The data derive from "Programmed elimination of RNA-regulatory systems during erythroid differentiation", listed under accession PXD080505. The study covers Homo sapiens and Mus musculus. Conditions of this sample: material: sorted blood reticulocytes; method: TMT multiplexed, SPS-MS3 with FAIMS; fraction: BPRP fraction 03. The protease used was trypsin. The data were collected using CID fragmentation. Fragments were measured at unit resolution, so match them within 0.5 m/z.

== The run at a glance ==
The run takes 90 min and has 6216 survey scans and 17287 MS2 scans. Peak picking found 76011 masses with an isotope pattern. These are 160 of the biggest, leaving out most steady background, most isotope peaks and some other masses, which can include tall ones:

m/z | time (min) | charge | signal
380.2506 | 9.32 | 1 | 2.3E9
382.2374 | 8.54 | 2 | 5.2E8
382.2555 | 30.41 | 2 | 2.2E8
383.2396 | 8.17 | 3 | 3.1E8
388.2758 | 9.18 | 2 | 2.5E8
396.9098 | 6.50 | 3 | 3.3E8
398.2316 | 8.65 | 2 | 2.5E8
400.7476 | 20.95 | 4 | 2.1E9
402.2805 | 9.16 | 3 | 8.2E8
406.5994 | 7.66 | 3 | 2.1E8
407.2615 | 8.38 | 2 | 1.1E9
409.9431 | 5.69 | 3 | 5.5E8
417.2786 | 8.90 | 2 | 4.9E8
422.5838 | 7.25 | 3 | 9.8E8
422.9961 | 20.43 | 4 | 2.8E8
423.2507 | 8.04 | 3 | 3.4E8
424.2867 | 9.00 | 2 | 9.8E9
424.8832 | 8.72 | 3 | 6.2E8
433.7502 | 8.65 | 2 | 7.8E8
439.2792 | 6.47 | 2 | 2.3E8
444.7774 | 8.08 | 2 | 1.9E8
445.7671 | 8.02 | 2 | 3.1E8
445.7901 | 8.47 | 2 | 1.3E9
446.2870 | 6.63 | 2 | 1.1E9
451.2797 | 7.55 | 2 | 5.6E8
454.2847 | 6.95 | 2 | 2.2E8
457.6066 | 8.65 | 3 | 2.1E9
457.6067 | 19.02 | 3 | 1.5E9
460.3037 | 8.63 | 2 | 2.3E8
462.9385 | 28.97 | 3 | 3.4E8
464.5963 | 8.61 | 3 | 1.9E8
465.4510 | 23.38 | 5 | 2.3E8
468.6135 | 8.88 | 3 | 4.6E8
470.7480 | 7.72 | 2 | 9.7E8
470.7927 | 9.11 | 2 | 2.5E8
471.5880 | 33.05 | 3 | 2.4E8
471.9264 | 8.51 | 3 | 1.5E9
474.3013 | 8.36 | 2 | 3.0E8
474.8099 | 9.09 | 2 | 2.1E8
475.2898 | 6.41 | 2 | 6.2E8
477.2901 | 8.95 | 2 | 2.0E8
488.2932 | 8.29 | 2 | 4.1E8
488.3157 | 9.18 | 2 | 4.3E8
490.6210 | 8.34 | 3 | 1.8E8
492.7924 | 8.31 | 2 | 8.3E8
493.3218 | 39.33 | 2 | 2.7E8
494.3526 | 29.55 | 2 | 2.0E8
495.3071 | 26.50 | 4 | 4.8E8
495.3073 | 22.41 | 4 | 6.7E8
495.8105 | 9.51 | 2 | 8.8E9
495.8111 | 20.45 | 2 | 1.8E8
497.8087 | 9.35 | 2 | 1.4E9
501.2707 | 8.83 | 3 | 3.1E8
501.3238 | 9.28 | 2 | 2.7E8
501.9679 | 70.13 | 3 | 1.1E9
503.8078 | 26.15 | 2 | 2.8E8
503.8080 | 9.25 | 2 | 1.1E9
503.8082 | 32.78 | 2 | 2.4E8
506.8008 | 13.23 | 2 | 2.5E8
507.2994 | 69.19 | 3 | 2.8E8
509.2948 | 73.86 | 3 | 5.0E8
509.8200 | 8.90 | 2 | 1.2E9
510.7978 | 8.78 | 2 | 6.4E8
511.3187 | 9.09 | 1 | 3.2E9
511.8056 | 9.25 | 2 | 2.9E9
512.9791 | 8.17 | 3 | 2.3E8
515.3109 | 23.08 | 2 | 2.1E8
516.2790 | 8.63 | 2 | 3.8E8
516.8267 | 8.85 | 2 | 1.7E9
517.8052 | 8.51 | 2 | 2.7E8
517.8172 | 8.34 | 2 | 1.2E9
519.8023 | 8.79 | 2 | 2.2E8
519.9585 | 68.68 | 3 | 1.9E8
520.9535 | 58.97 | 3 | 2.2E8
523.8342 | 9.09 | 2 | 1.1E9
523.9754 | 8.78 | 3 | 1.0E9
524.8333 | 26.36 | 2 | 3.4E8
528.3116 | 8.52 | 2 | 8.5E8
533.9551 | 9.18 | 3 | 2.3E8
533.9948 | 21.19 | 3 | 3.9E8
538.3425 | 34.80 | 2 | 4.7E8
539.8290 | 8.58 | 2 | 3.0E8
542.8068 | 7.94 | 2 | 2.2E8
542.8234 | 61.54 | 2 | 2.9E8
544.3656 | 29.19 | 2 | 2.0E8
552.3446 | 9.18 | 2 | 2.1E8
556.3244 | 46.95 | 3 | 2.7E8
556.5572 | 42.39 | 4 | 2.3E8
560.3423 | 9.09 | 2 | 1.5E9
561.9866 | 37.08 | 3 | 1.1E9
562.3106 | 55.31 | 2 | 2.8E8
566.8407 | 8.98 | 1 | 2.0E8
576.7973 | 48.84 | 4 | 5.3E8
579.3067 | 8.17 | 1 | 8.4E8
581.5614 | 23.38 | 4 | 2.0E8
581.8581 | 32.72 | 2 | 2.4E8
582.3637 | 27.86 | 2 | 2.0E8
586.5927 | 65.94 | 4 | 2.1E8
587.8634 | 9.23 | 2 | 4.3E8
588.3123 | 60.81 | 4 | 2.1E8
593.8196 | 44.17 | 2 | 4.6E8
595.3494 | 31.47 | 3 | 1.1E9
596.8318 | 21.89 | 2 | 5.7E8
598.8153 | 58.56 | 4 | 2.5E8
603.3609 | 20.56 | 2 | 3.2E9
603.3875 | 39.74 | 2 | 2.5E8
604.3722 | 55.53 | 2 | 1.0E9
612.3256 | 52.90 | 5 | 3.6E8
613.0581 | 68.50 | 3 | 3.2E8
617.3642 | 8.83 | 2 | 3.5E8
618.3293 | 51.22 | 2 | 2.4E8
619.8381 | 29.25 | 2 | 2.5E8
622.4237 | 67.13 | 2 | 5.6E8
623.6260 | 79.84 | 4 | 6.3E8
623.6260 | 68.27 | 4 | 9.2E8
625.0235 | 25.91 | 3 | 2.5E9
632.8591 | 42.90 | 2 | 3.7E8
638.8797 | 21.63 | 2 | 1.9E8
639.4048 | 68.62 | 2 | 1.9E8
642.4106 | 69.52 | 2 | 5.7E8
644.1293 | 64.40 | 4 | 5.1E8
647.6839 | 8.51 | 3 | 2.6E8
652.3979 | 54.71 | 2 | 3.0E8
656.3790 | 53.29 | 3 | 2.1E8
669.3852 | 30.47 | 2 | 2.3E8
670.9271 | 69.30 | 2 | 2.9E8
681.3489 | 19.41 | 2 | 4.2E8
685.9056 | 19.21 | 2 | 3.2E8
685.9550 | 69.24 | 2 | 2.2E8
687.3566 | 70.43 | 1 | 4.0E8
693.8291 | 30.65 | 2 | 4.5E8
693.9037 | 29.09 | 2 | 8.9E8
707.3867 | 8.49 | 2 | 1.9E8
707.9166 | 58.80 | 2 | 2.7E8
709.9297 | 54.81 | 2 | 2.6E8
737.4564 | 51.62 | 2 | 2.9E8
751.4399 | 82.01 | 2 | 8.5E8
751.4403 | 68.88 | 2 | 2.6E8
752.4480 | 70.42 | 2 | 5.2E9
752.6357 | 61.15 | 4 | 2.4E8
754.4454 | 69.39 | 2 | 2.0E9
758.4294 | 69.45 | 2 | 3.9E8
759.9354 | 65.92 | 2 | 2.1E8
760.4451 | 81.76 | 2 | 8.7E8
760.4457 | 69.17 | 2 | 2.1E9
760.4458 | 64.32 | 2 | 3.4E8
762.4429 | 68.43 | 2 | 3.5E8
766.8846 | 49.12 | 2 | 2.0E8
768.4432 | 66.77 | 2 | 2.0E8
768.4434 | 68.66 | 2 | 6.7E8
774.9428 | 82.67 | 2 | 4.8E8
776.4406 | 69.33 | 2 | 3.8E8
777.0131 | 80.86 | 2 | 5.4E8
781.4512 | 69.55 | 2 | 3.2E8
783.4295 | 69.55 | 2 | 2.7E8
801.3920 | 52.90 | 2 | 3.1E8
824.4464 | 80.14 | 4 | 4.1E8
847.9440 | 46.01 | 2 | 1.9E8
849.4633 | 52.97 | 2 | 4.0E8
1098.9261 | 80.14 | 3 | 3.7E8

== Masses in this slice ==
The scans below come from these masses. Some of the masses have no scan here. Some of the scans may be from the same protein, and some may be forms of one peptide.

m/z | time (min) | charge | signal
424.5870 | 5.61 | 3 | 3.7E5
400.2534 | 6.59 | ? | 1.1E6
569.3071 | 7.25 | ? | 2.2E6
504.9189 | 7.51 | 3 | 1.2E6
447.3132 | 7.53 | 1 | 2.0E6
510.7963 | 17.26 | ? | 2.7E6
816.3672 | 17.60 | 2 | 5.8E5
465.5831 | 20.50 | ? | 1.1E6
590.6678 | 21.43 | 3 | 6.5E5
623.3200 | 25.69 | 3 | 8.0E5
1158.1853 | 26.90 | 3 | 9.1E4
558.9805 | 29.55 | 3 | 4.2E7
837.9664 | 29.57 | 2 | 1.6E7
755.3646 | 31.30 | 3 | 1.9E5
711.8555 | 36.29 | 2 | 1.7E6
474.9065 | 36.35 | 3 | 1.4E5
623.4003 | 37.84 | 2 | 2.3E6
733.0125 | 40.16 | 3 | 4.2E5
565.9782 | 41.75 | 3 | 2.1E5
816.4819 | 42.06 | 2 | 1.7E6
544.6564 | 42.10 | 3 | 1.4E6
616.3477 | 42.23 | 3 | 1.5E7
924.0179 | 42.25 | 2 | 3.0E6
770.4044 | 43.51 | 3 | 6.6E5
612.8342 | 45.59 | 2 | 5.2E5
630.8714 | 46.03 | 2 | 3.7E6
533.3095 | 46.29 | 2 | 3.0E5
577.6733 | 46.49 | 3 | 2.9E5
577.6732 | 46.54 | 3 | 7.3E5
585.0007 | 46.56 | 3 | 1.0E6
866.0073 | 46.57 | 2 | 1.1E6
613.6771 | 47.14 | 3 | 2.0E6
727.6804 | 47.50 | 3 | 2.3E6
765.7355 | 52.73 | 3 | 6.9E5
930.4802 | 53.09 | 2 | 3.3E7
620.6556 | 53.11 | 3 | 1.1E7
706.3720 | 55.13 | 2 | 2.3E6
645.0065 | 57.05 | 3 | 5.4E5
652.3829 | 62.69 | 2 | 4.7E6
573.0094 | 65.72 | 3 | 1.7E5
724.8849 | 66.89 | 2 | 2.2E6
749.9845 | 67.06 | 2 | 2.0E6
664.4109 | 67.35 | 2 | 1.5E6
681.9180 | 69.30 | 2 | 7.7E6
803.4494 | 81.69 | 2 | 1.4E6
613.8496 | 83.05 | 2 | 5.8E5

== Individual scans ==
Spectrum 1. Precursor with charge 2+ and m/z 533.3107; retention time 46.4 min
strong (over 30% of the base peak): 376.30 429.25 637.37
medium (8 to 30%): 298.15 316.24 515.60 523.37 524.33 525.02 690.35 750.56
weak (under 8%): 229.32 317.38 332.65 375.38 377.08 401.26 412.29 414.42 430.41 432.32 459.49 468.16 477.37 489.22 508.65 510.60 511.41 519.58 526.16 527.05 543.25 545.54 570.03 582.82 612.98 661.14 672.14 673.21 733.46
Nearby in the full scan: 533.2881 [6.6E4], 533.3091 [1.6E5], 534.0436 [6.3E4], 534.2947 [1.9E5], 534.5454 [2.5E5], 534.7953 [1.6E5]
Proposed peptide: DSLINFK(tmt), probability 99%
From: TBC1 domain family member 9B (Tbc1d9b, Q5SVR0)
Fragment ions:
b3-H2O	298.15
b3	316.24
y1	376.30
a4	401.26
b4	429.25
b4 M+1	430.41
y5++	432.32
y2	523.37
b5	543.25
y3	637.37
b6	690.35
y4-NH3	733.46
y4	750.56

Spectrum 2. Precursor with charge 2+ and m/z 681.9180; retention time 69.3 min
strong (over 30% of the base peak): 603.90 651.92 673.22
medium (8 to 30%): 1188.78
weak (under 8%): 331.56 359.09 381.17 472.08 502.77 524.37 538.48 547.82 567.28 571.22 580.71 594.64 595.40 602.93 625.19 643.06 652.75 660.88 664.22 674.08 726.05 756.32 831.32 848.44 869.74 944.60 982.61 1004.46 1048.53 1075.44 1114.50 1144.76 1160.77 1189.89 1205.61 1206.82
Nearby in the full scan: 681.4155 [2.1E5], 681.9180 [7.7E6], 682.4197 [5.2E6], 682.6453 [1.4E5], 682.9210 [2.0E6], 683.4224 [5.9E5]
Proposed peptide: (tmt)-ELLGQGLLLR plus a sodium ion in place of a proton (+21.982 Da), site not determined, probability 75%; else something unlisted, probability 25%
From: Eukaryotic translation initiation factor 3 subunit C (Eif3c, Q8R1B4) (or a close relative), if the peptide is right
Fragment ions:
b1	381.17
b4	664.22
parent-H2O++	673.22
y9	982.61
b8	1075.44
a9	1160.77
b9	1188.78
b9 M+1	1189.89

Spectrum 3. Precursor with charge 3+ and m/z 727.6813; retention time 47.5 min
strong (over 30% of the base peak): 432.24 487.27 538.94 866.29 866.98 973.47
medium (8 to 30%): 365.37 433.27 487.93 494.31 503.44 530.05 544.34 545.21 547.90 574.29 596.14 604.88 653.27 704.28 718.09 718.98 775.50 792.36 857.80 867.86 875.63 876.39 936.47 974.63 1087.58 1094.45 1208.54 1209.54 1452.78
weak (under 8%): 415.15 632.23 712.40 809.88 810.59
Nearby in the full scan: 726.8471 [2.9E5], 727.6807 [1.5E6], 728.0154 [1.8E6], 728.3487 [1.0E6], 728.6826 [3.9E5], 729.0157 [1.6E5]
Proposed peptide: (tmt)-SQESMGSSANPFPSLPC(cam)R, probability 99%
From: Synaptojanin-1 (Synj1, Q8CHC4)
Fragment ions:
y6++	365.37
y3-NH3	415.15
y3	432.24
y3 M+1	433.27
y8++	487.27
b9-H2O++	538.94
y9++	544.34
b9++	547.90
b3	574.29
b10++	604.88
y5	632.23
b11++	653.27
y6-NH3	712.40
b12-H2O++	718.09
b13++	775.50
b5	792.36
b14-H2O++	809.88
b15-H2O++	866.29
b15++	875.63
y7	876.39
b7	936.47
y8	973.47
y8 M+1	974.63
y9	1087.58
b9	1094.45
b10	1208.54
b10 M+1	1209.54
b12	1452.78

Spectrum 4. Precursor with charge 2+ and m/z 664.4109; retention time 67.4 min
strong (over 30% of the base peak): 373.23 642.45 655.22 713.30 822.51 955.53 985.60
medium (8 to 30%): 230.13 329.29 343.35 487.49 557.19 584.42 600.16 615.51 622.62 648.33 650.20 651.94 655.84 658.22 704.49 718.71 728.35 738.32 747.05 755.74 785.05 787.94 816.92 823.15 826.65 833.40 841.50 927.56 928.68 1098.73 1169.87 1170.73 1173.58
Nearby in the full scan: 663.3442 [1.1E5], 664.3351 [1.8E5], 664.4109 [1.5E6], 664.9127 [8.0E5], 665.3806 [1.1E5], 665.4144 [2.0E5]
Proposed peptide: (tmt)-IGSILLETPR, probability 99%
From: ATP-dependent RNA helicase DHX58 (Dhx58, Q99J87)
Fragment ions:
b1	343.35
y3	373.23
b3	487.49
b4	600.16
y5	615.51
parent-H2O++	655.22
b5	713.30
y6	728.35
b6	826.65
y7	841.50
b7	955.53
y9	985.60

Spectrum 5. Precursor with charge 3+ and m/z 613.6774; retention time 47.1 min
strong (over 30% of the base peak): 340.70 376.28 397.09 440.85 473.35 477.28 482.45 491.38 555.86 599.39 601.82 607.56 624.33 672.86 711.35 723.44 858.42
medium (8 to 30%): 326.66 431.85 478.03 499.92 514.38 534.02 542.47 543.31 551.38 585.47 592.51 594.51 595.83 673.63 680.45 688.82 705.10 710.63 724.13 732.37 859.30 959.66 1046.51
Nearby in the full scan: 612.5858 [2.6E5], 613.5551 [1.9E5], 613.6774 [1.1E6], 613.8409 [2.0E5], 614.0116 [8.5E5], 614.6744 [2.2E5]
Proposed peptide: (tmt)-GANAHLSTFSFTK(tmt), probability 99%
From: Extended synaptotagmin-2 (Esyt2, Q3TZZ7)
Fragment ions:
b5++	340.70
y1	376.28
b6++	397.09
b7-H2O++	431.85
b7++	440.85
y2	477.28
b8++	491.38
b4	543.31
b9-H2O++	555.86
b10-H2O++	599.39
y3	624.33
b11-H2O++	672.86
b5	680.45
y4	711.35
b12-H2O++	723.44
b12++ or y11-H2O++	732.37
y5	858.42
y5 M+1	859.30
y7	1046.51

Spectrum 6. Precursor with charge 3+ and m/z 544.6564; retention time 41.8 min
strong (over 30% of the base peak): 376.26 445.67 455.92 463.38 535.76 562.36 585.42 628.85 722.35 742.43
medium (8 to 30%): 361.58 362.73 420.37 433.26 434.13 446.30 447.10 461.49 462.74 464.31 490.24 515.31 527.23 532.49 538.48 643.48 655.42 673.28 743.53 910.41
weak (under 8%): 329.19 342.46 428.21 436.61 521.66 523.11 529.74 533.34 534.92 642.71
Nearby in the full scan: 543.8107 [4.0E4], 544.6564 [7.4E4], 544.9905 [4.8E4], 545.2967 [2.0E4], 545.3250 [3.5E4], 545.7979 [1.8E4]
Proposed peptide: (tmt)-AILSQPAC(cam)VSK(tmt), probability 99%
From: HECT domain E3 ubiquitin protein ligase 4 (Hectd4, E9Q2E4)
Fragment ions:
y4++	361.58
y1	376.26
b6++	420.37
y6++	445.67
b7++	455.92
y2	463.38
y2 M+1	464.31
b8++	535.76
y3	562.36
b9++	585.42
b10++	628.85
y4	722.35
b5	742.43
b5 M+1	743.53
b7	910.41

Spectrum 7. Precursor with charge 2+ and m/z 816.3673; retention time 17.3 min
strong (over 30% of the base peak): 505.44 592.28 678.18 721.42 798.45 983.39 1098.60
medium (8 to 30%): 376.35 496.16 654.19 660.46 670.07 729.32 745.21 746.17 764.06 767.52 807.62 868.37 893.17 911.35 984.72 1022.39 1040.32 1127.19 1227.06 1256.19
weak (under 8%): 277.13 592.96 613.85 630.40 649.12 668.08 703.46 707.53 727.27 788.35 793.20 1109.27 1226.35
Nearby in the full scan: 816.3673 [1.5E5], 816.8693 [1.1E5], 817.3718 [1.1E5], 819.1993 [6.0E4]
Proposed peptide: FEEQDDFESEK(tmt), probability 99%
From: Oxysterol-binding protein-related protein 8 (Osbpl8, B9EJ86)
Fragment ions:
b2	277.13
y1	376.35
y2	505.44
y3	592.28
y8++	613.85
b5	649.12
y9++	678.18
y4-H2O	703.46
y4	721.42
b6-H2O	746.17
b6	764.06
parent-H2O++	807.62
y5	868.37
b7-H2O	893.17
b7	911.35
y6	983.39
b8-H2O	1022.39
b8	1040.32
y7	1098.60
b9-H2O	1109.27
b9	1127.19
y8	1226.35
b10	1256.19

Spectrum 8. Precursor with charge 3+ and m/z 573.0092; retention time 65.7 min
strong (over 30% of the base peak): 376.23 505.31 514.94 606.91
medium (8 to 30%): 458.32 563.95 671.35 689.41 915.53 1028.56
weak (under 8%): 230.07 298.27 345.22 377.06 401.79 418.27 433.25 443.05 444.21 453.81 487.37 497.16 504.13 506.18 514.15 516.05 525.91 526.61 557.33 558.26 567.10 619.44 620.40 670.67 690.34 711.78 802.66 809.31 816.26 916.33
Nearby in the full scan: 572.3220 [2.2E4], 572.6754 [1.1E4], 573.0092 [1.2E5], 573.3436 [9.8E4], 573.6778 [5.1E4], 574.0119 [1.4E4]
Proposed peptide: (tmt)-DVIGSDVLLAEK(tmt), probability 99%
From: TBC1 domain family member 25 (Tbc1d25, A1A5B6)
Fragment ions:
b1	345.22
y1	376.23
y1 M+1	377.06
y5++	401.79
b2	444.21
b7++	458.32
y2-H2O	487.37
y2	505.31
y2 M+1	506.18
b8++	514.94
b3	557.33
parent-H2O+++	567.10
b10++	606.91
b11++ or y4-H2O	671.35
y4	689.41
y4 M+1	690.34
b6	816.26
b7	915.53
b7 M+1	916.33
b8	1028.56

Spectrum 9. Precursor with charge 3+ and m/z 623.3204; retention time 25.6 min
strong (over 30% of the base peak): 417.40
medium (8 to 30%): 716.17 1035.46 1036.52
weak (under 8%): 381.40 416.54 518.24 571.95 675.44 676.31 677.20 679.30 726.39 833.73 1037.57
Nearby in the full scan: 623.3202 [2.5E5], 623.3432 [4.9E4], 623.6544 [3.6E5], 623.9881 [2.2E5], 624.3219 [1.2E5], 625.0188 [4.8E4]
Proposed peptide: (tmt)-K(tmt)MDPPDEVC(cam)YR, probability 60%; else something unlisted, probability 40%
From: DENN domain containing 4A (Dennd4a, E9Q8V6), if the peptide is right
Fragment ions:
b3++	417.40
b6++	571.95
y5	726.39
b3	833.73
y8	1035.46
y8 M+1	1036.52

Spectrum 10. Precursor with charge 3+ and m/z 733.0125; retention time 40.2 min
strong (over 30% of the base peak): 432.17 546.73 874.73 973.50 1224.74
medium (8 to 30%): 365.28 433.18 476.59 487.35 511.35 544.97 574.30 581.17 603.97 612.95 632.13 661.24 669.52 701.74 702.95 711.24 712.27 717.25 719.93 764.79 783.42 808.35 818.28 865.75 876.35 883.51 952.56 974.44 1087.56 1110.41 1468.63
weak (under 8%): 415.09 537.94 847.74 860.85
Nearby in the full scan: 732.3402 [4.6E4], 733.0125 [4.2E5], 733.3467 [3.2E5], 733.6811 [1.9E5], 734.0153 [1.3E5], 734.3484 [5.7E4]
Against scan 3, this peptide measures about 15.99 Da heavier. The peaks in common include that scan's b3, y3, y5, y6++, y7, y8, y8++ and y9. Moved by the same mass, divided by the ion's charge: that scan's b5 to 808.35, b7 to 952.56, b9 to 1110.41, b10 to 1224.74, b10++ to 612.95.
Proposed peptide: (tmt)-SQESM(ox)GSSANPFPSLPC(cam)R, probability 99%
From: Synaptojanin-1 (Synj1, Q8CHC4)
Fragment ions:
y6++	365.28
y3-NH3	415.09
y3	432.17
y3 M+1	433.18
y8++	487.35
b9-H2O++	546.73
b3	574.30
b10-H2O++	603.97
b10++	612.95
y5	632.13
b4 or b11++	661.24
y6-H2O	711.24
y6-NH3	712.27
b13++	783.42
b5	808.35
b15-H2O++	874.73
y7	876.35
b15++	883.51
b7	952.56
y8	973.50
y8 M+1	974.44
y9	1087.56
b9	1110.41
b10	1224.74
b12	1468.63

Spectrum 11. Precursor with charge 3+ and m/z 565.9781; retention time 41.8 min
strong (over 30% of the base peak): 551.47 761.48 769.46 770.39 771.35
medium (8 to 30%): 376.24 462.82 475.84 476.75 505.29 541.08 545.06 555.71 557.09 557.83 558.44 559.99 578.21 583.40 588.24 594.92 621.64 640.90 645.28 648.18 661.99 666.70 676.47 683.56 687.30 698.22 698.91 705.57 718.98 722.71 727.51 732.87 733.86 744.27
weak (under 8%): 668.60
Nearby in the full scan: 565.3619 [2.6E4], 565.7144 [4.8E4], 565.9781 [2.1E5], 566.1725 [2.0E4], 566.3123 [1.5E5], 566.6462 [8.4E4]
Proposed peptide: (tmt)-ASVTVGGEQISAIGR plus a sodium ion in place of a proton (+21.982 Da), site not determined, probability 40%; else something unlisted, probability 60%
From: D-aminoacyl-tRNA deacylase 1 (Dtd1, Q9DD18), if the peptide is right
Fragment ions:
y9++ or b8++	476.75
y10++	505.29
b4	588.24
b11++	640.90
b12++	676.47
b5	687.30
y14++	698.22
b13++	732.87
y7 or b6	744.27
b14++	761.48

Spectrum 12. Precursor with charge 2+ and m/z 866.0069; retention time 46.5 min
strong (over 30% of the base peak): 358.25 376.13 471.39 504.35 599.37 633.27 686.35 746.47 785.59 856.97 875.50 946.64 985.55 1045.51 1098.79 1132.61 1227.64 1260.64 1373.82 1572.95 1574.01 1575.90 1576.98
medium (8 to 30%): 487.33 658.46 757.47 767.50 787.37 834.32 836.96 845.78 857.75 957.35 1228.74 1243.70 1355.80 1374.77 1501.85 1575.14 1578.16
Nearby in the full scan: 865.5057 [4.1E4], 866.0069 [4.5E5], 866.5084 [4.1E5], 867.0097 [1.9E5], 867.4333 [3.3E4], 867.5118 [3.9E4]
Proposed peptide: (tmt)-QLQSVAELEQK(tmt), probability 99%
From: HECT domain E3 ubiquitin protein ligase 4 (Hectd4, E9Q2E4)
Fragment ions:
b1	358.25
y1	376.13
b2	471.39
y2-NH3	487.33
y2	504.35
b3	599.37
y3	633.27
a4	658.46
b4	686.35
y4	746.47
a5	757.47
b5-H2O	767.50
b5	785.59
parent-H2O++	856.97
y5	875.50
y6	946.64
b7	985.55
y7	1045.51
b8	1098.79
y8	1132.61
b9	1227.64
b9 M+1	1228.74
y9-NH3	1243.70
y9	1260.64
b10	1355.80
y10	1373.82
y10 M+1	1374.77

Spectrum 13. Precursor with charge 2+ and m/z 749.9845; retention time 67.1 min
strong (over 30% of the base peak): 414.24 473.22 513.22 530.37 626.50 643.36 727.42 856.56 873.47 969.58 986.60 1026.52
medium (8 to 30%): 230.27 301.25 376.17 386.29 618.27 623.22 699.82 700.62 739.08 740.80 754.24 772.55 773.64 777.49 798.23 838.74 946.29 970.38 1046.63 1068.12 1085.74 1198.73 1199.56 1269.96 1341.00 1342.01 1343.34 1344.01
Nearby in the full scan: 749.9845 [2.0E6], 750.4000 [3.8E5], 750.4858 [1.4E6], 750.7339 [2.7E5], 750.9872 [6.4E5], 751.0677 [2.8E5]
Proposed peptide: (tmt)-ALVLTEIGPK(tmt), probability 99%
From: Inositol monophosphatase 2 (Impa2, Q91UZ5)
Fragment ions:
b1	301.25
y1	376.17
a2	386.29
b2	414.24
y2	473.22
b3	513.22
y3	530.37
b4	626.50
y4	643.36
b5	727.42
parent-H2O++	740.80
y5	772.55
b6	856.56
y6	873.47
b7	969.58
y7	986.60
b8	1026.52
y8	1085.74
y9	1198.73
y9 M+1	1199.56

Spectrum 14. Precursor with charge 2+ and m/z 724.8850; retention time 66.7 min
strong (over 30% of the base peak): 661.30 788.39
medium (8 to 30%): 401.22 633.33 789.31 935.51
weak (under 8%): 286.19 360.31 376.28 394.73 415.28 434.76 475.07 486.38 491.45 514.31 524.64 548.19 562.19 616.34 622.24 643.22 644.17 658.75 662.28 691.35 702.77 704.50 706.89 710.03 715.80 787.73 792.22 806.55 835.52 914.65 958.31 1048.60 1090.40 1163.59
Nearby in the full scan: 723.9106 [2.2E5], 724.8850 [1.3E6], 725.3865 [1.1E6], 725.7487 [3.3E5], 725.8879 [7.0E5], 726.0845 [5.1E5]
Proposed peptide: VWDLFPEADK(tmt), probability 99%
From: Eukaryotic translation initiation factor 3 subunit C (Eif3c, Q8R1B4) (or a close relative)
Fragment ions:
b2	286.19
y1	376.28
y5++	394.73
b3	401.22
y2	491.45
b4	514.31
y3	562.19
a5	633.33
b5-H2O	643.22
b5-H2O M+1	644.17
b5	661.30
b5 M+1	662.28
y4	691.35
parent-H2O++	715.80
y5	788.39
y5 M+1	789.31
y6	935.51
y7	1048.60
y8	1163.59

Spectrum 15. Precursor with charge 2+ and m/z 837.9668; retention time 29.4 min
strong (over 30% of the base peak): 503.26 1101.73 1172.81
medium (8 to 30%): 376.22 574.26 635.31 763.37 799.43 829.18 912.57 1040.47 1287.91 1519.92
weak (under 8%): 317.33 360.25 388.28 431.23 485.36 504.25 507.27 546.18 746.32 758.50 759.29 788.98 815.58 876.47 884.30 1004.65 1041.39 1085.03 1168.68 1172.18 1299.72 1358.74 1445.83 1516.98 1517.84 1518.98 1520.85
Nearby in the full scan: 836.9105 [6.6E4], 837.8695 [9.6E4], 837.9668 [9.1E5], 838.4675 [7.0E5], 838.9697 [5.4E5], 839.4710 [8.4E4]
Proposed peptide: (tmt)-SADAPQIQQMK(tmt), probability 99%
From: Spectrin alpha chain, erythrocytic 1 (Spta1, P08032)
Fragment ions:
b1	317.33
a2	360.25
y1	376.22
b2	388.28
b3-H2O	485.36
b3	503.26
b3 M+1	504.25
y2	507.27
a4	546.18
b4	574.26
y3	635.31
y4-NH3	746.32
y4	763.37
b6	799.43
parent-H2O++	829.18
y5	876.47
b7	912.57
y6	1004.65
b8	1040.47
b8 M+1	1041.39
y7	1101.73
b9	1168.68
y8	1172.81
y9	1287.91
b10	1299.72
y10	1358.74

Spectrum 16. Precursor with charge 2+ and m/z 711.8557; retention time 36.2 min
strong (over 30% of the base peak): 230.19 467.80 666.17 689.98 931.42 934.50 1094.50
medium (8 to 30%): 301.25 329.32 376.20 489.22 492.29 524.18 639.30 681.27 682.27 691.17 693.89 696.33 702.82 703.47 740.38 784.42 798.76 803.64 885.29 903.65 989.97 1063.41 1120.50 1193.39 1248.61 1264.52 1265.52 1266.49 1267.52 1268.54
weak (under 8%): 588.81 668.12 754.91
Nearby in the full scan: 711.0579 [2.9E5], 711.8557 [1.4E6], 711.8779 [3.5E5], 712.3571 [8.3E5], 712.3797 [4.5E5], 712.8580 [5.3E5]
Proposed peptide: (tmt)-VYFTYC(cam)GQR, probability 99%
From: HECT domain E3 ubiquitin protein ligase 4 (Hectd4, E9Q2E4)
Fragment ions:
a1	301.25
b1	329.32
b2	492.29
b3	639.30
parent-H2O++	702.82
b4	740.38
y6	784.42
b5	903.65
y7	931.42
b6	1063.41
y8	1094.50
b7	1120.50
b8	1248.61

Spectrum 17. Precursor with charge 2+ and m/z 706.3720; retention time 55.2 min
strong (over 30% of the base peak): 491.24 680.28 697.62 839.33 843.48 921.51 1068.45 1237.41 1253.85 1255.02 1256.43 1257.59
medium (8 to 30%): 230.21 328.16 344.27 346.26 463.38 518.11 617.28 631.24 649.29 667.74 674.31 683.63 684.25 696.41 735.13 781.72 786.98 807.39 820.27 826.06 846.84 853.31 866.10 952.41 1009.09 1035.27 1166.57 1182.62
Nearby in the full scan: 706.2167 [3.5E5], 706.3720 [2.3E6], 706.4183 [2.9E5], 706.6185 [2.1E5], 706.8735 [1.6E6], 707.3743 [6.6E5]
Proposed peptide: (tmt)-NFGC(cam)PFTLAR, probability 98%
From: F-box only protein 30 (Fbxo30, Q8BJL1)
Fragment ions:
b1	344.27
a2	463.38
b2	491.24
a4	680.28
parent-H2O++	697.62
y8	921.51
b6	952.41
y9	1068.45
b8	1166.57
b9	1237.41

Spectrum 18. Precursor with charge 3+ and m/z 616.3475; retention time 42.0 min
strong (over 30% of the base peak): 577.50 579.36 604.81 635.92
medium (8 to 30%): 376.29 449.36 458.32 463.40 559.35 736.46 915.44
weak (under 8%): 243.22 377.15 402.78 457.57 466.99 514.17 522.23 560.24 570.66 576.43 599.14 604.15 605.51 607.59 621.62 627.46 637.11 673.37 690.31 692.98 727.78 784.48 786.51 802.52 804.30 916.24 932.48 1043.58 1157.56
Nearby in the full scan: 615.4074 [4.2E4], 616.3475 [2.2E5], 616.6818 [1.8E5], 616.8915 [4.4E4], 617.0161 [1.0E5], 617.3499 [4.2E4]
Proposed peptide: (tmt)-EIDNTLQNINSK(tmt), probability 99%
From: Spectrin alpha chain, erythrocytic 1 (Spta1, P08032)
Fragment ions:
y1	376.29
y1 M+1	377.15
y5++	402.78
b6-H2O++	449.36
y2	463.40
y6++	466.99
b7++	522.23
a3 or y3-H2O	559.35
y3	577.50
b8++	579.36
b9++	635.92
y4	690.31
b10++	692.98
b5-H2O	784.48
y5-H2O	786.51
b5	802.52
y5	804.30
b6	915.44
b6 M+1	916.24
y6	932.48
b7	1043.58
b8	1157.56

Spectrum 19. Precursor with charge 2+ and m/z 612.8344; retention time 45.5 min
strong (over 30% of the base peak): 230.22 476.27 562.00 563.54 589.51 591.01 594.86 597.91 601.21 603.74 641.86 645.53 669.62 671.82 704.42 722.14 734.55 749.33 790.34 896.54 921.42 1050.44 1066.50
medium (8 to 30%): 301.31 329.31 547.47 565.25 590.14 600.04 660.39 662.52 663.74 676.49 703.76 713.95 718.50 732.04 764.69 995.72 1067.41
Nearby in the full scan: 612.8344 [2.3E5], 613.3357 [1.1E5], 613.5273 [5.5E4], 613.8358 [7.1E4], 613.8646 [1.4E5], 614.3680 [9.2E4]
Proposed peptide: (tmt)-VFLSNMER, probability 99%
From: Inositol monophosphatase 2 (Impa2, Q91UZ5)
Fragment ions:
a1	301.31
b1	329.31
b2	476.27
b3	589.51
parent-H2O++	603.74
b4	676.49
y6	749.33
b5	790.34
y7	896.54
b6	921.42
b7	1050.44

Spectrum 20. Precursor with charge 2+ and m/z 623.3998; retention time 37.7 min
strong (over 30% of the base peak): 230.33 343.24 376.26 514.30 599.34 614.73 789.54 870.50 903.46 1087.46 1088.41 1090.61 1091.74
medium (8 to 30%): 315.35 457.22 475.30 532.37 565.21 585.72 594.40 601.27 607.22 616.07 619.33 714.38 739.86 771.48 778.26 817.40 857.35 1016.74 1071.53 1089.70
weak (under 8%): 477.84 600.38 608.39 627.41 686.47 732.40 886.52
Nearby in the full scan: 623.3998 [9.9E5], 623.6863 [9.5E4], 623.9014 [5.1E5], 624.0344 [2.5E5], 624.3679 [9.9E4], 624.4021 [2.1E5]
Proposed peptide: (tmt)-INGISGVK(tmt), probability 99%
From: Synaptojanin-1 (Synj1, Q8CHC4)
Fragment ions:
a1	315.35
b1	343.24
y1	376.26
b2	457.22
y2	475.30
b3	514.30
y3	532.37
y4-H2O	601.27
parent-H2O++	614.73
y4	619.33
b4	627.41
a5	686.47
b5	714.38
y5	732.40
b6	771.48
y6	789.54
b7	870.50
y7-NH3	886.52
y7	903.46

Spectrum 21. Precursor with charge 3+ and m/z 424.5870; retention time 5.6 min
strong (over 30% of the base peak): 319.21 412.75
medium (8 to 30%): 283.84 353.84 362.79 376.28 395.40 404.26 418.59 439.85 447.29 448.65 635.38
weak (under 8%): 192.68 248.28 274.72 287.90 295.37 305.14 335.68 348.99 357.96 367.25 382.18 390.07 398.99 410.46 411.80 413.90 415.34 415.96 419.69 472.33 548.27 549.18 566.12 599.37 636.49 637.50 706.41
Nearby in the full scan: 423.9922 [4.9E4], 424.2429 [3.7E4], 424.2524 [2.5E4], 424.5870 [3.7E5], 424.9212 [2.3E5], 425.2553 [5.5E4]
Proposed peptide: (tmt)-HQAASTAK(tmt), probability 99%
From: Mitochondrial potassium channel (Ccdc51, Q3URS9)
Fragment ions:
b2++	248.28
b3++	283.84
b4++	319.21
y5++ or b5-H2O++	353.84
b5++	362.79
y1	376.28
b6-H2O++	404.26
b6++	412.75
parent-H2O+++	418.59
b7-H2O++	439.85
y2	447.29
b7++	448.65
y4	635.38
y4 M+1	636.49

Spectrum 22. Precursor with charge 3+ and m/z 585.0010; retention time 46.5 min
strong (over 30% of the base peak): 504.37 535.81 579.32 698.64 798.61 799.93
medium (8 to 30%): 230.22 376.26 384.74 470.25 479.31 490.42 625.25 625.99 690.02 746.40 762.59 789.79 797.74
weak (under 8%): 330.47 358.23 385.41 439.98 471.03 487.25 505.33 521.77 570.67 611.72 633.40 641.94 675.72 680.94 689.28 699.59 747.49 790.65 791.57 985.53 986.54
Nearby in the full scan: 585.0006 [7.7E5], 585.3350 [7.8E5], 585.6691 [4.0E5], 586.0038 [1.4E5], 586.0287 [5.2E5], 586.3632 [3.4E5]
Compared with scan 12, the neutral mass is about 21.98 Da heavier. The peaks in common include that scan's y1, y2, y3 and y4.
Proposed peptide: (tmt)-QLQSVAELEQK(tmt) with a sodium ion in place of a proton (+21.982 Da); the site is not settled, probability 90%
From: HECT domain E3 ubiquitin protein ligase 4 (Hectd4, E9Q2E4)
Fragment ions:
y1	376.26
y2-NH3	487.25
y2	504.37
y2 M+1	505.33
parent-H2O+++	579.32
b9++	625.25
y3	633.40
y9++	641.94
y10++	698.64
y4	746.40
y4 M+1	747.49

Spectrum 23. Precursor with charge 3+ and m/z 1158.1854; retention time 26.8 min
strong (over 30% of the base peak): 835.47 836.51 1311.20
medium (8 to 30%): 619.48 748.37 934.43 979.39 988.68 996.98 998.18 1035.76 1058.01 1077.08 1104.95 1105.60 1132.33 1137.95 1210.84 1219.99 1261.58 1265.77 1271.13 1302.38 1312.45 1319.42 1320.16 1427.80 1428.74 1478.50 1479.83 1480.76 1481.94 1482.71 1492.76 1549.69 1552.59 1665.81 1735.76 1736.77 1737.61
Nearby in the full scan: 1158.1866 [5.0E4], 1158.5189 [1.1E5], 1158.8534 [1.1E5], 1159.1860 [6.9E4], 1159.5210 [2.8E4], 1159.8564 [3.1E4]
Proposed peptide: ETTYMEQSHEELGEAGEASQTETVSEENK(tmt), probability 90%
From: Oxysterol-binding protein-related protein 8 (Osbpl8, B9EJ86)
Fragment ions:
y3	619.48
y4	748.37
y5	835.47
y5 M+1	836.51
y6	934.43
b18++	996.98
y17++	998.18
y7	1035.76
b20++	1104.95
b22++	1219.99
y9	1265.77
b24++	1319.42
b26++	1427.80
b12	1478.50
b15	1735.76
b15 M+1	1736.77

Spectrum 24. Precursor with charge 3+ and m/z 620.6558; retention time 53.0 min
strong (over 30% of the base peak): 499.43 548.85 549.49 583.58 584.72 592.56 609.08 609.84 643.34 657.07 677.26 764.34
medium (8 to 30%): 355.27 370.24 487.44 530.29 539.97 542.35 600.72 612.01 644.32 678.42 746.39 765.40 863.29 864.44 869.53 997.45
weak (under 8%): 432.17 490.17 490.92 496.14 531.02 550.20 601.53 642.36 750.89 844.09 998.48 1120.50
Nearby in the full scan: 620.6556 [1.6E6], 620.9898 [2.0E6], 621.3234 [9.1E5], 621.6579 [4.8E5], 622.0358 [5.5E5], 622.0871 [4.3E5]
Proposed peptide: (tmt)-QALTPEQVSFC(cam)TIH, probability 99%
From: Spectrin alpha chain, erythrocytic 1 (Spta1, P08032)
Fragment ions:
y3	370.24
y7++	432.17
y8-H2O++	487.44
y8++	496.14
b7++	499.43
y4	530.29
b8-H2O++	539.97
b3	542.35
b8++	548.85
b9-H2O++	583.58
b9++	592.56
y10++	609.08
b4	643.34
b4 M+1	644.32
b10-H2O++	657.07
y5	677.26
y5 M+1	678.42
y6	764.34
y6 M+1	765.40
b13-H2O++	844.09
y7	863.29
y7 M+1	864.44
b6	869.53
b7	997.45
b7 M+1	998.48
y9	1120.50

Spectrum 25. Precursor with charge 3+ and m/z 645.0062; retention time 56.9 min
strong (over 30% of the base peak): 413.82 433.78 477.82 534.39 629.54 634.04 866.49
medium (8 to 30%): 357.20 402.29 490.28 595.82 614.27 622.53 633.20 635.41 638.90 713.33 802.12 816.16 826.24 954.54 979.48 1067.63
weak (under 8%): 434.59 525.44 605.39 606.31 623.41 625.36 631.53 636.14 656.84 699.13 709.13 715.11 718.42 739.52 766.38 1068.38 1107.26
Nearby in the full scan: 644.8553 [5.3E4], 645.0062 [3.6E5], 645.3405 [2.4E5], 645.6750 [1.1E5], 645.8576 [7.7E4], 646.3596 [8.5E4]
Proposed peptide: (tmt)-DPAEALQLPM(ox)GYVQR, probability 90%
From: Phenylalanine--tRNA ligase alpha subunit (Farsa, Q8C0C7)
Fragment ions:
b5++	357.20
y3	402.29
b6++	413.82
y7++	433.78
b7++	477.82
y8++	490.28
b8-H2O++	525.44
b8++	534.39
y5-NH3	605.39
a4	614.27
y5	622.53
y5 M+1	623.41
b10++	656.84
b5	713.33
b12++	766.38
b13++	816.16
y7	866.49
b7	954.54
y8	979.48
b8	1067.63

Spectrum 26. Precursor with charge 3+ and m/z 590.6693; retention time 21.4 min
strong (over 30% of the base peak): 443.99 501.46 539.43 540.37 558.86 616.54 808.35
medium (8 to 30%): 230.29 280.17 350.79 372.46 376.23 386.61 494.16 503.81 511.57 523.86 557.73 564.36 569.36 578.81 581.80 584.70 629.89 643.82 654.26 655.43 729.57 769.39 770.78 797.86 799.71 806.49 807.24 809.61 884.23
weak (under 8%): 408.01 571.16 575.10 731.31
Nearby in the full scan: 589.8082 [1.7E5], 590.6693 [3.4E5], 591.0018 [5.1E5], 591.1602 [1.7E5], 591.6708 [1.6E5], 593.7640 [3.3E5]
Proposed peptide: (tmt)-K(tmt)LADDDDYK(tmt), probability 99%
From: Spectrin alpha chain, erythrocytic 1 (Spta1, P08032)
Fragment ions:
b2++	350.79
y1	376.23
b4++	443.99
b5++	501.46
y2	539.43
b6++	558.86
parent-H2O+++	584.70
b7++	616.54
y3	654.26
y3 M+1	655.43
y4	769.39
y5	884.23

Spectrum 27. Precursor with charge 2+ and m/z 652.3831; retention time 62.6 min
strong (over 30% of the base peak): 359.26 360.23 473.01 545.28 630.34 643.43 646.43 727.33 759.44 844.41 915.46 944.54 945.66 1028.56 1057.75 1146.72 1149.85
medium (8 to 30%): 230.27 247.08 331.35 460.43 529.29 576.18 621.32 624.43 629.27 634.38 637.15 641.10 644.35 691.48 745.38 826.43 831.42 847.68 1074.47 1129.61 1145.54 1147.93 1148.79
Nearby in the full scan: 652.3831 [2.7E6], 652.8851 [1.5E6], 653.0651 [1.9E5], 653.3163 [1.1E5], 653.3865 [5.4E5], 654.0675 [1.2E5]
Proposed peptide: (tmt)-EWLSVAITR, probability 99%
From: HECT domain E3 ubiquitin protein ligase 4 (Hectd4, E9Q2E4)
Fragment ions:
b1	359.26
y4	460.43
b2	545.28
y6-NH3	629.27
a3	630.34
parent-H2O++	643.43
y6	646.43
b4-H2O	727.33
b4	745.38
y7	759.44
b5-H2O	826.43
b5	844.41
b6	915.46
y8	945.66
b7	1028.56
b8	1129.61

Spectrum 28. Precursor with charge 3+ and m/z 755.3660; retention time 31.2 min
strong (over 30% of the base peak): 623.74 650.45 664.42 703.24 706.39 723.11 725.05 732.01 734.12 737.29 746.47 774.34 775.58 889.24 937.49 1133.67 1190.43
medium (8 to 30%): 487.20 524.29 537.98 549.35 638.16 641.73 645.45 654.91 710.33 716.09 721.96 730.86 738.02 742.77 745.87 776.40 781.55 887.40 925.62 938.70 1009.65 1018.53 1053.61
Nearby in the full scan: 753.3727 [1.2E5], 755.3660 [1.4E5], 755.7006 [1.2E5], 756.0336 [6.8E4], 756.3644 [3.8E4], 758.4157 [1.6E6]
Proposed peptide: (tmt)-TGQEMIEDGHYASEAVAAR, probability 99%
From: Spectrin alpha chain, erythrocytic 1 (Spta1, P08032)
Fragment ions:
y5	487.20
y10++	537.98
y12++	623.74
b4 or y18+++	645.45
b10++	664.42
y7	703.24
b11++	745.87
y8	774.34
b12++	781.55
b14++ or b6	889.24
y9	937.49
b7	1018.53
b8	1133.67
b9	1190.43

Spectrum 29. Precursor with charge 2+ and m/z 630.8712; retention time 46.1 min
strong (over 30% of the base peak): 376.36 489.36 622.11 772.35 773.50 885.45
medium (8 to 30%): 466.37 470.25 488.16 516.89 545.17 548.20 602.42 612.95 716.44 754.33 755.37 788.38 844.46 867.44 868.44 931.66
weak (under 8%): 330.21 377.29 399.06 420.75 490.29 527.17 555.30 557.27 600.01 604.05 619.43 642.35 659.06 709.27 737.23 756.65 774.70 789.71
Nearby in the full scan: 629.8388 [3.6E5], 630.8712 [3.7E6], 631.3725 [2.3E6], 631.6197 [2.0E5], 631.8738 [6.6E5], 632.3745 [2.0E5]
Proposed peptide: DLTSAGNLLK(tmt), probability 99%
From: Spectrin alpha chain, erythrocytic 1 (Spta1, P08032)
Fragment ions:
b3	330.21
y1	376.36
y1 M+1	377.29
b4-H2O	399.06
y7++	466.37
b5-H2O	470.25
b5	488.16
y2	489.36
y2 M+1	490.29
y8++	516.89
b6-H2O	527.17
b6	545.17
y3	602.42
parent-H2O++	622.11
b7-NH3	642.35
y4	716.44
b8-H2O	754.33
b8-NH3	755.37
b8	772.35
y5	773.50
y5 M+1	774.70
y6	844.46
b9-H2O	867.44
b9-NH3	868.44
b9	885.45
y7	931.66

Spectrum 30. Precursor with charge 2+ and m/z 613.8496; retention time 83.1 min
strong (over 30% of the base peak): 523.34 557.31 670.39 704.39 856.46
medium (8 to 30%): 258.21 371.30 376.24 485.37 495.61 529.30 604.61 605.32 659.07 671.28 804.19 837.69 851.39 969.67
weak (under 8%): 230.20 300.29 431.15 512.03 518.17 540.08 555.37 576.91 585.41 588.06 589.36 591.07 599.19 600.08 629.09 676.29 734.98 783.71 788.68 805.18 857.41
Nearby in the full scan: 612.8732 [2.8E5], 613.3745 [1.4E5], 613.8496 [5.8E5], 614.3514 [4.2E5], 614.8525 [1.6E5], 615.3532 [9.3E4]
Proposed peptide: WALWFFK(tmt), probability 99%
From: Eukaryotic translation initiation factor 4E (Eif4e, P63073) (or a close relative)
Fragment ions:
a2	230.20
b2	258.21
b3	371.30
y1	376.24
y5++	485.37
y2	523.34
a4	529.30
b4	557.31
parent-H2O++	604.61
y3	670.39
y3 M+1	671.28
a5	676.29
b5	704.39
b6	851.39
y4	856.46
y4 M+1	857.41
y5	969.67

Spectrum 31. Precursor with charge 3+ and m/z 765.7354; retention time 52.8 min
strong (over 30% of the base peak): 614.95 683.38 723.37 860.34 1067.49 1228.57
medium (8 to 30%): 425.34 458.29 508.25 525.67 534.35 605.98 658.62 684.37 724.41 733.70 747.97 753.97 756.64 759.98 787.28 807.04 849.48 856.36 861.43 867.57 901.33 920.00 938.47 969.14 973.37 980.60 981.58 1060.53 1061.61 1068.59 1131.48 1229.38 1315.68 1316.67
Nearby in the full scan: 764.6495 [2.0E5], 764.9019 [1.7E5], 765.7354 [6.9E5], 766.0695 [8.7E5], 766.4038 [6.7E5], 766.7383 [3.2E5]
Proposed peptide: (tmt)-DLPQPSLSPASLHSQGFER, probability 99%
From: Oxysterol-binding protein-related protein 8 (Osbpl8, B9EJ86)
Fragment ions:
b2	458.29
y4	508.25
b8++	534.35
y11-H2O++	605.98
y11++	614.95
y12++	658.62
b4	683.38
b4 M+1	684.37
y6	723.37
y6 M+1	724.41
parent-H2O+++	759.98
b13++	787.28
y15++	807.04
b6-H2O	849.48
y7	860.34
y7 M+1	861.43
b6	867.57
y8	973.37
b7	980.60
b7 M+1	981.58
y9	1060.53
y9 M+1	1061.61
b8	1067.49
b8 M+1	1068.59
y10	1131.48
y11	1228.57
y11 M+1	1229.38
y12	1315.68

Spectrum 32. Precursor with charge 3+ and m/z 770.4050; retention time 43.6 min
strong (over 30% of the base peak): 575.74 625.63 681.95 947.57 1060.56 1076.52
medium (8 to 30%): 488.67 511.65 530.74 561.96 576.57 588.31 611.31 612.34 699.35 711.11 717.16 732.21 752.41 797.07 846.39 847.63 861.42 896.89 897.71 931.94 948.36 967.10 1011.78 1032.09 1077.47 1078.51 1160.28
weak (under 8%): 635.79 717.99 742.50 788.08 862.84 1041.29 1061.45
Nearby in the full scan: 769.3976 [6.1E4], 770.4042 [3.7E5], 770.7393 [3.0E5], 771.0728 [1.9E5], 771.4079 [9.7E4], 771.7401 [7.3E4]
Proposed peptide: (tmt)-K(tmt)GGC(cam)C(cam)EVITEEASAALR, probability 99%
From: HECT domain E3 ubiquitin protein ligase 4 (Hectd4, E9Q2E4)
Fragment ions:
y10++	530.74
b6++	575.74
y6	588.31
b7++	625.63
y12-H2O++	635.79
b8++	681.95
y7-H2O	699.35
b9++	732.21
b10-H2O++	788.08
b10++	797.07
y8	846.39
b4 or b11++	861.42
b12++	896.89
b13-NH3++ or b13-H2O++	931.94
y9	947.57
b14-H2O++	967.10
b15++	1011.78
y10	1060.56
y10 M+1	1061.45

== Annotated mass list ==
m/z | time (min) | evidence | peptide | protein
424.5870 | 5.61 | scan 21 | (tmt)-HQAASTAK(tmt) | Ccdc51
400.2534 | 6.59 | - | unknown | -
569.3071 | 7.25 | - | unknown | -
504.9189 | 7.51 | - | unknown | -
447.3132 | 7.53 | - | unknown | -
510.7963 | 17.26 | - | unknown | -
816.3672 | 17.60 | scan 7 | FEEQDDFESEK(tmt) | Osbpl8
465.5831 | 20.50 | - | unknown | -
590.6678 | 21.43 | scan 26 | (tmt)-K(tmt)LADDDDYK(tmt) | Spta1
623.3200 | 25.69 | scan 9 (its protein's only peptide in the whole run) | (tmt)-K(tmt)MDPPDEVC(cam)YR (uncertain) | Dennd4a, if the peptide is right (rests on one peptide)
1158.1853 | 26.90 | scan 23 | ETTYMEQSHEELGEAGEASQTETVSEENK(tmt) | Osbpl8
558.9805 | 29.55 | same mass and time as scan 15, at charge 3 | (tmt)-SADAPQIQQMK(tmt) | Spta1
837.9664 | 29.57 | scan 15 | (tmt)-SADAPQIQQMK(tmt) | Spta1
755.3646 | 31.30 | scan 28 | (tmt)-TGQEMIEDGHYASEAVAAR | Spta1
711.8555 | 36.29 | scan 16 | (tmt)-VYFTYC(cam)GQR | Hectd4
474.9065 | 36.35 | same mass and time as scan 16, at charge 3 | (tmt)-VYFTYC(cam)GQR | Hectd4
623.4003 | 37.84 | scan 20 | (tmt)-INGISGVK(tmt) | Synj1
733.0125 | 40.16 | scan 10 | (tmt)-SQESM(ox)GSSANPFPSLPC(cam)R | Synj1
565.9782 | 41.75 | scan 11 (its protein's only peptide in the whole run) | (tmt)-ASVTVGGEQISAIGR plus a sodium ion in place of a proton (+21.982 Da), site not determined (only a guess) | Dtd1, if the peptide is right (rests on one peptide)
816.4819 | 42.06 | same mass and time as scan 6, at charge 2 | (tmt)-AILSQPAC(cam)VSK(tmt) | Hectd4
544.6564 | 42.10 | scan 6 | (tmt)-AILSQPAC(cam)VSK(tmt) | Hectd4
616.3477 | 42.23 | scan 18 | (tmt)-EIDNTLQNINSK(tmt) | Spta1
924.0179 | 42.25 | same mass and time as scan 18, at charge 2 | (tmt)-EIDNTLQNINSK(tmt) | Spta1
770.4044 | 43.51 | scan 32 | (tmt)-K(tmt)GGC(cam)C(cam)EVITEEASAALR | Hectd4
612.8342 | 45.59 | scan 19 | (tmt)-VFLSNMER | Impa2
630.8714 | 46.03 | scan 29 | DLTSAGNLLK(tmt) | Spta1
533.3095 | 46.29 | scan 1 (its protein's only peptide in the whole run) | DSLINFK(tmt) | Tbc1d9b (rests on one peptide)
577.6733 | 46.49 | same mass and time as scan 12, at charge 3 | (tmt)-QLQSVAELEQK(tmt) | Hectd4
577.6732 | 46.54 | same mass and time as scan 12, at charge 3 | (tmt)-QLQSVAELEQK(tmt) | Hectd4
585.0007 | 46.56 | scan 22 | (tmt)-QLQSVAELEQK(tmt) with a sodium ion in place of a proton (+21.982 Da); the site is not settled | Hectd4
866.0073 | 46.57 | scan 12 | (tmt)-QLQSVAELEQK(tmt) | Hectd4
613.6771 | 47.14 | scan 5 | (tmt)-GANAHLSTFSFTK(tmt) | Esyt2
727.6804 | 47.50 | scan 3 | (tmt)-SQESMGSSANPFPSLPC(cam)R | Synj1
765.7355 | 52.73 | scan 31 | (tmt)-DLPQPSLSPASLHSQGFER | Osbpl8
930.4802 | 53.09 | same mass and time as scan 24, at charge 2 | (tmt)-QALTPEQVSFC(cam)TIH | Spta1
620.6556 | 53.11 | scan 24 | (tmt)-QALTPEQVSFC(cam)TIH | Spta1
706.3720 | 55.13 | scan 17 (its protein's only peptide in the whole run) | (tmt)-NFGC(cam)PFTLAR | Fbxo30 (rests on one peptide)
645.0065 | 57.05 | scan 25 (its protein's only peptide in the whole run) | (tmt)-DPAEALQLPM(ox)GYVQR | Farsa (rests on one peptide)
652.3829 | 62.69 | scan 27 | (tmt)-EWLSVAITR | Hectd4
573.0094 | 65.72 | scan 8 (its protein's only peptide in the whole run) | (tmt)-DVIGSDVLLAEK(tmt) | Tbc1d25 (rests on one peptide)
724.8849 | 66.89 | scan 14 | VWDLFPEADK(tmt) | Eif3c (or a close relative)
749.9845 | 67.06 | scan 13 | (tmt)-ALVLTEIGPK(tmt) | Impa2
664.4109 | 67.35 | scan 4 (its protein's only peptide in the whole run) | (tmt)-IGSILLETPR | Dhx58 (rests on one peptide)
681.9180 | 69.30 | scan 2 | (tmt)-ELLGQGLLLR + a sodium ion in place of a proton (+21.982 Da) (site open) (uncertain) | Eif3c (or a close relative), if the peptide is right
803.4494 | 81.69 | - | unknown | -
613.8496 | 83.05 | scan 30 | WALWFFK(tmt) | Eif4e (or a close relative)

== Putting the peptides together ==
- Scans 3, 10 and 20: 2 peptides of Synaptojanin-1 (Synj1, Q8CHC4). These scans cover residues 1313-1320 and 1392-1409 of its 1574 residues.
- Scans 6, 12, 16, 22, 27 and 32: 5 peptides of HECT domain E3 ubiquitin protein ligase 4 (Hectd4, E9Q2E4). These scans cover residues 1380-1390, 1822-1832, 2000-2016, 2515-2523 and 2957-2965 of its 4418 residues.
- Scans 7, 23 and 31: 3 peptides of Oxysterol-binding protein-related protein 8 (Osbpl8, B9EJ86). These scans cover residues 58-76, 376-404 and 675-685 of its 889 residues.
- Scans 13 and 19: 2 peptides of Inositol monophosphatase 2 (Impa2, Q91UZ5). These scans cover residues 170-179 and 187-194 of its 290 residues.
- Scans 15, 18, 24, 26, 28 and 29: 6 peptides of Spectrin alpha chain, erythrocytic 1 (Spta1, P08032). These scans cover residues 333-343, 601-609, 641-659, 1363-1374, 1636-1645 and 2374-2387 of its 2415 residues.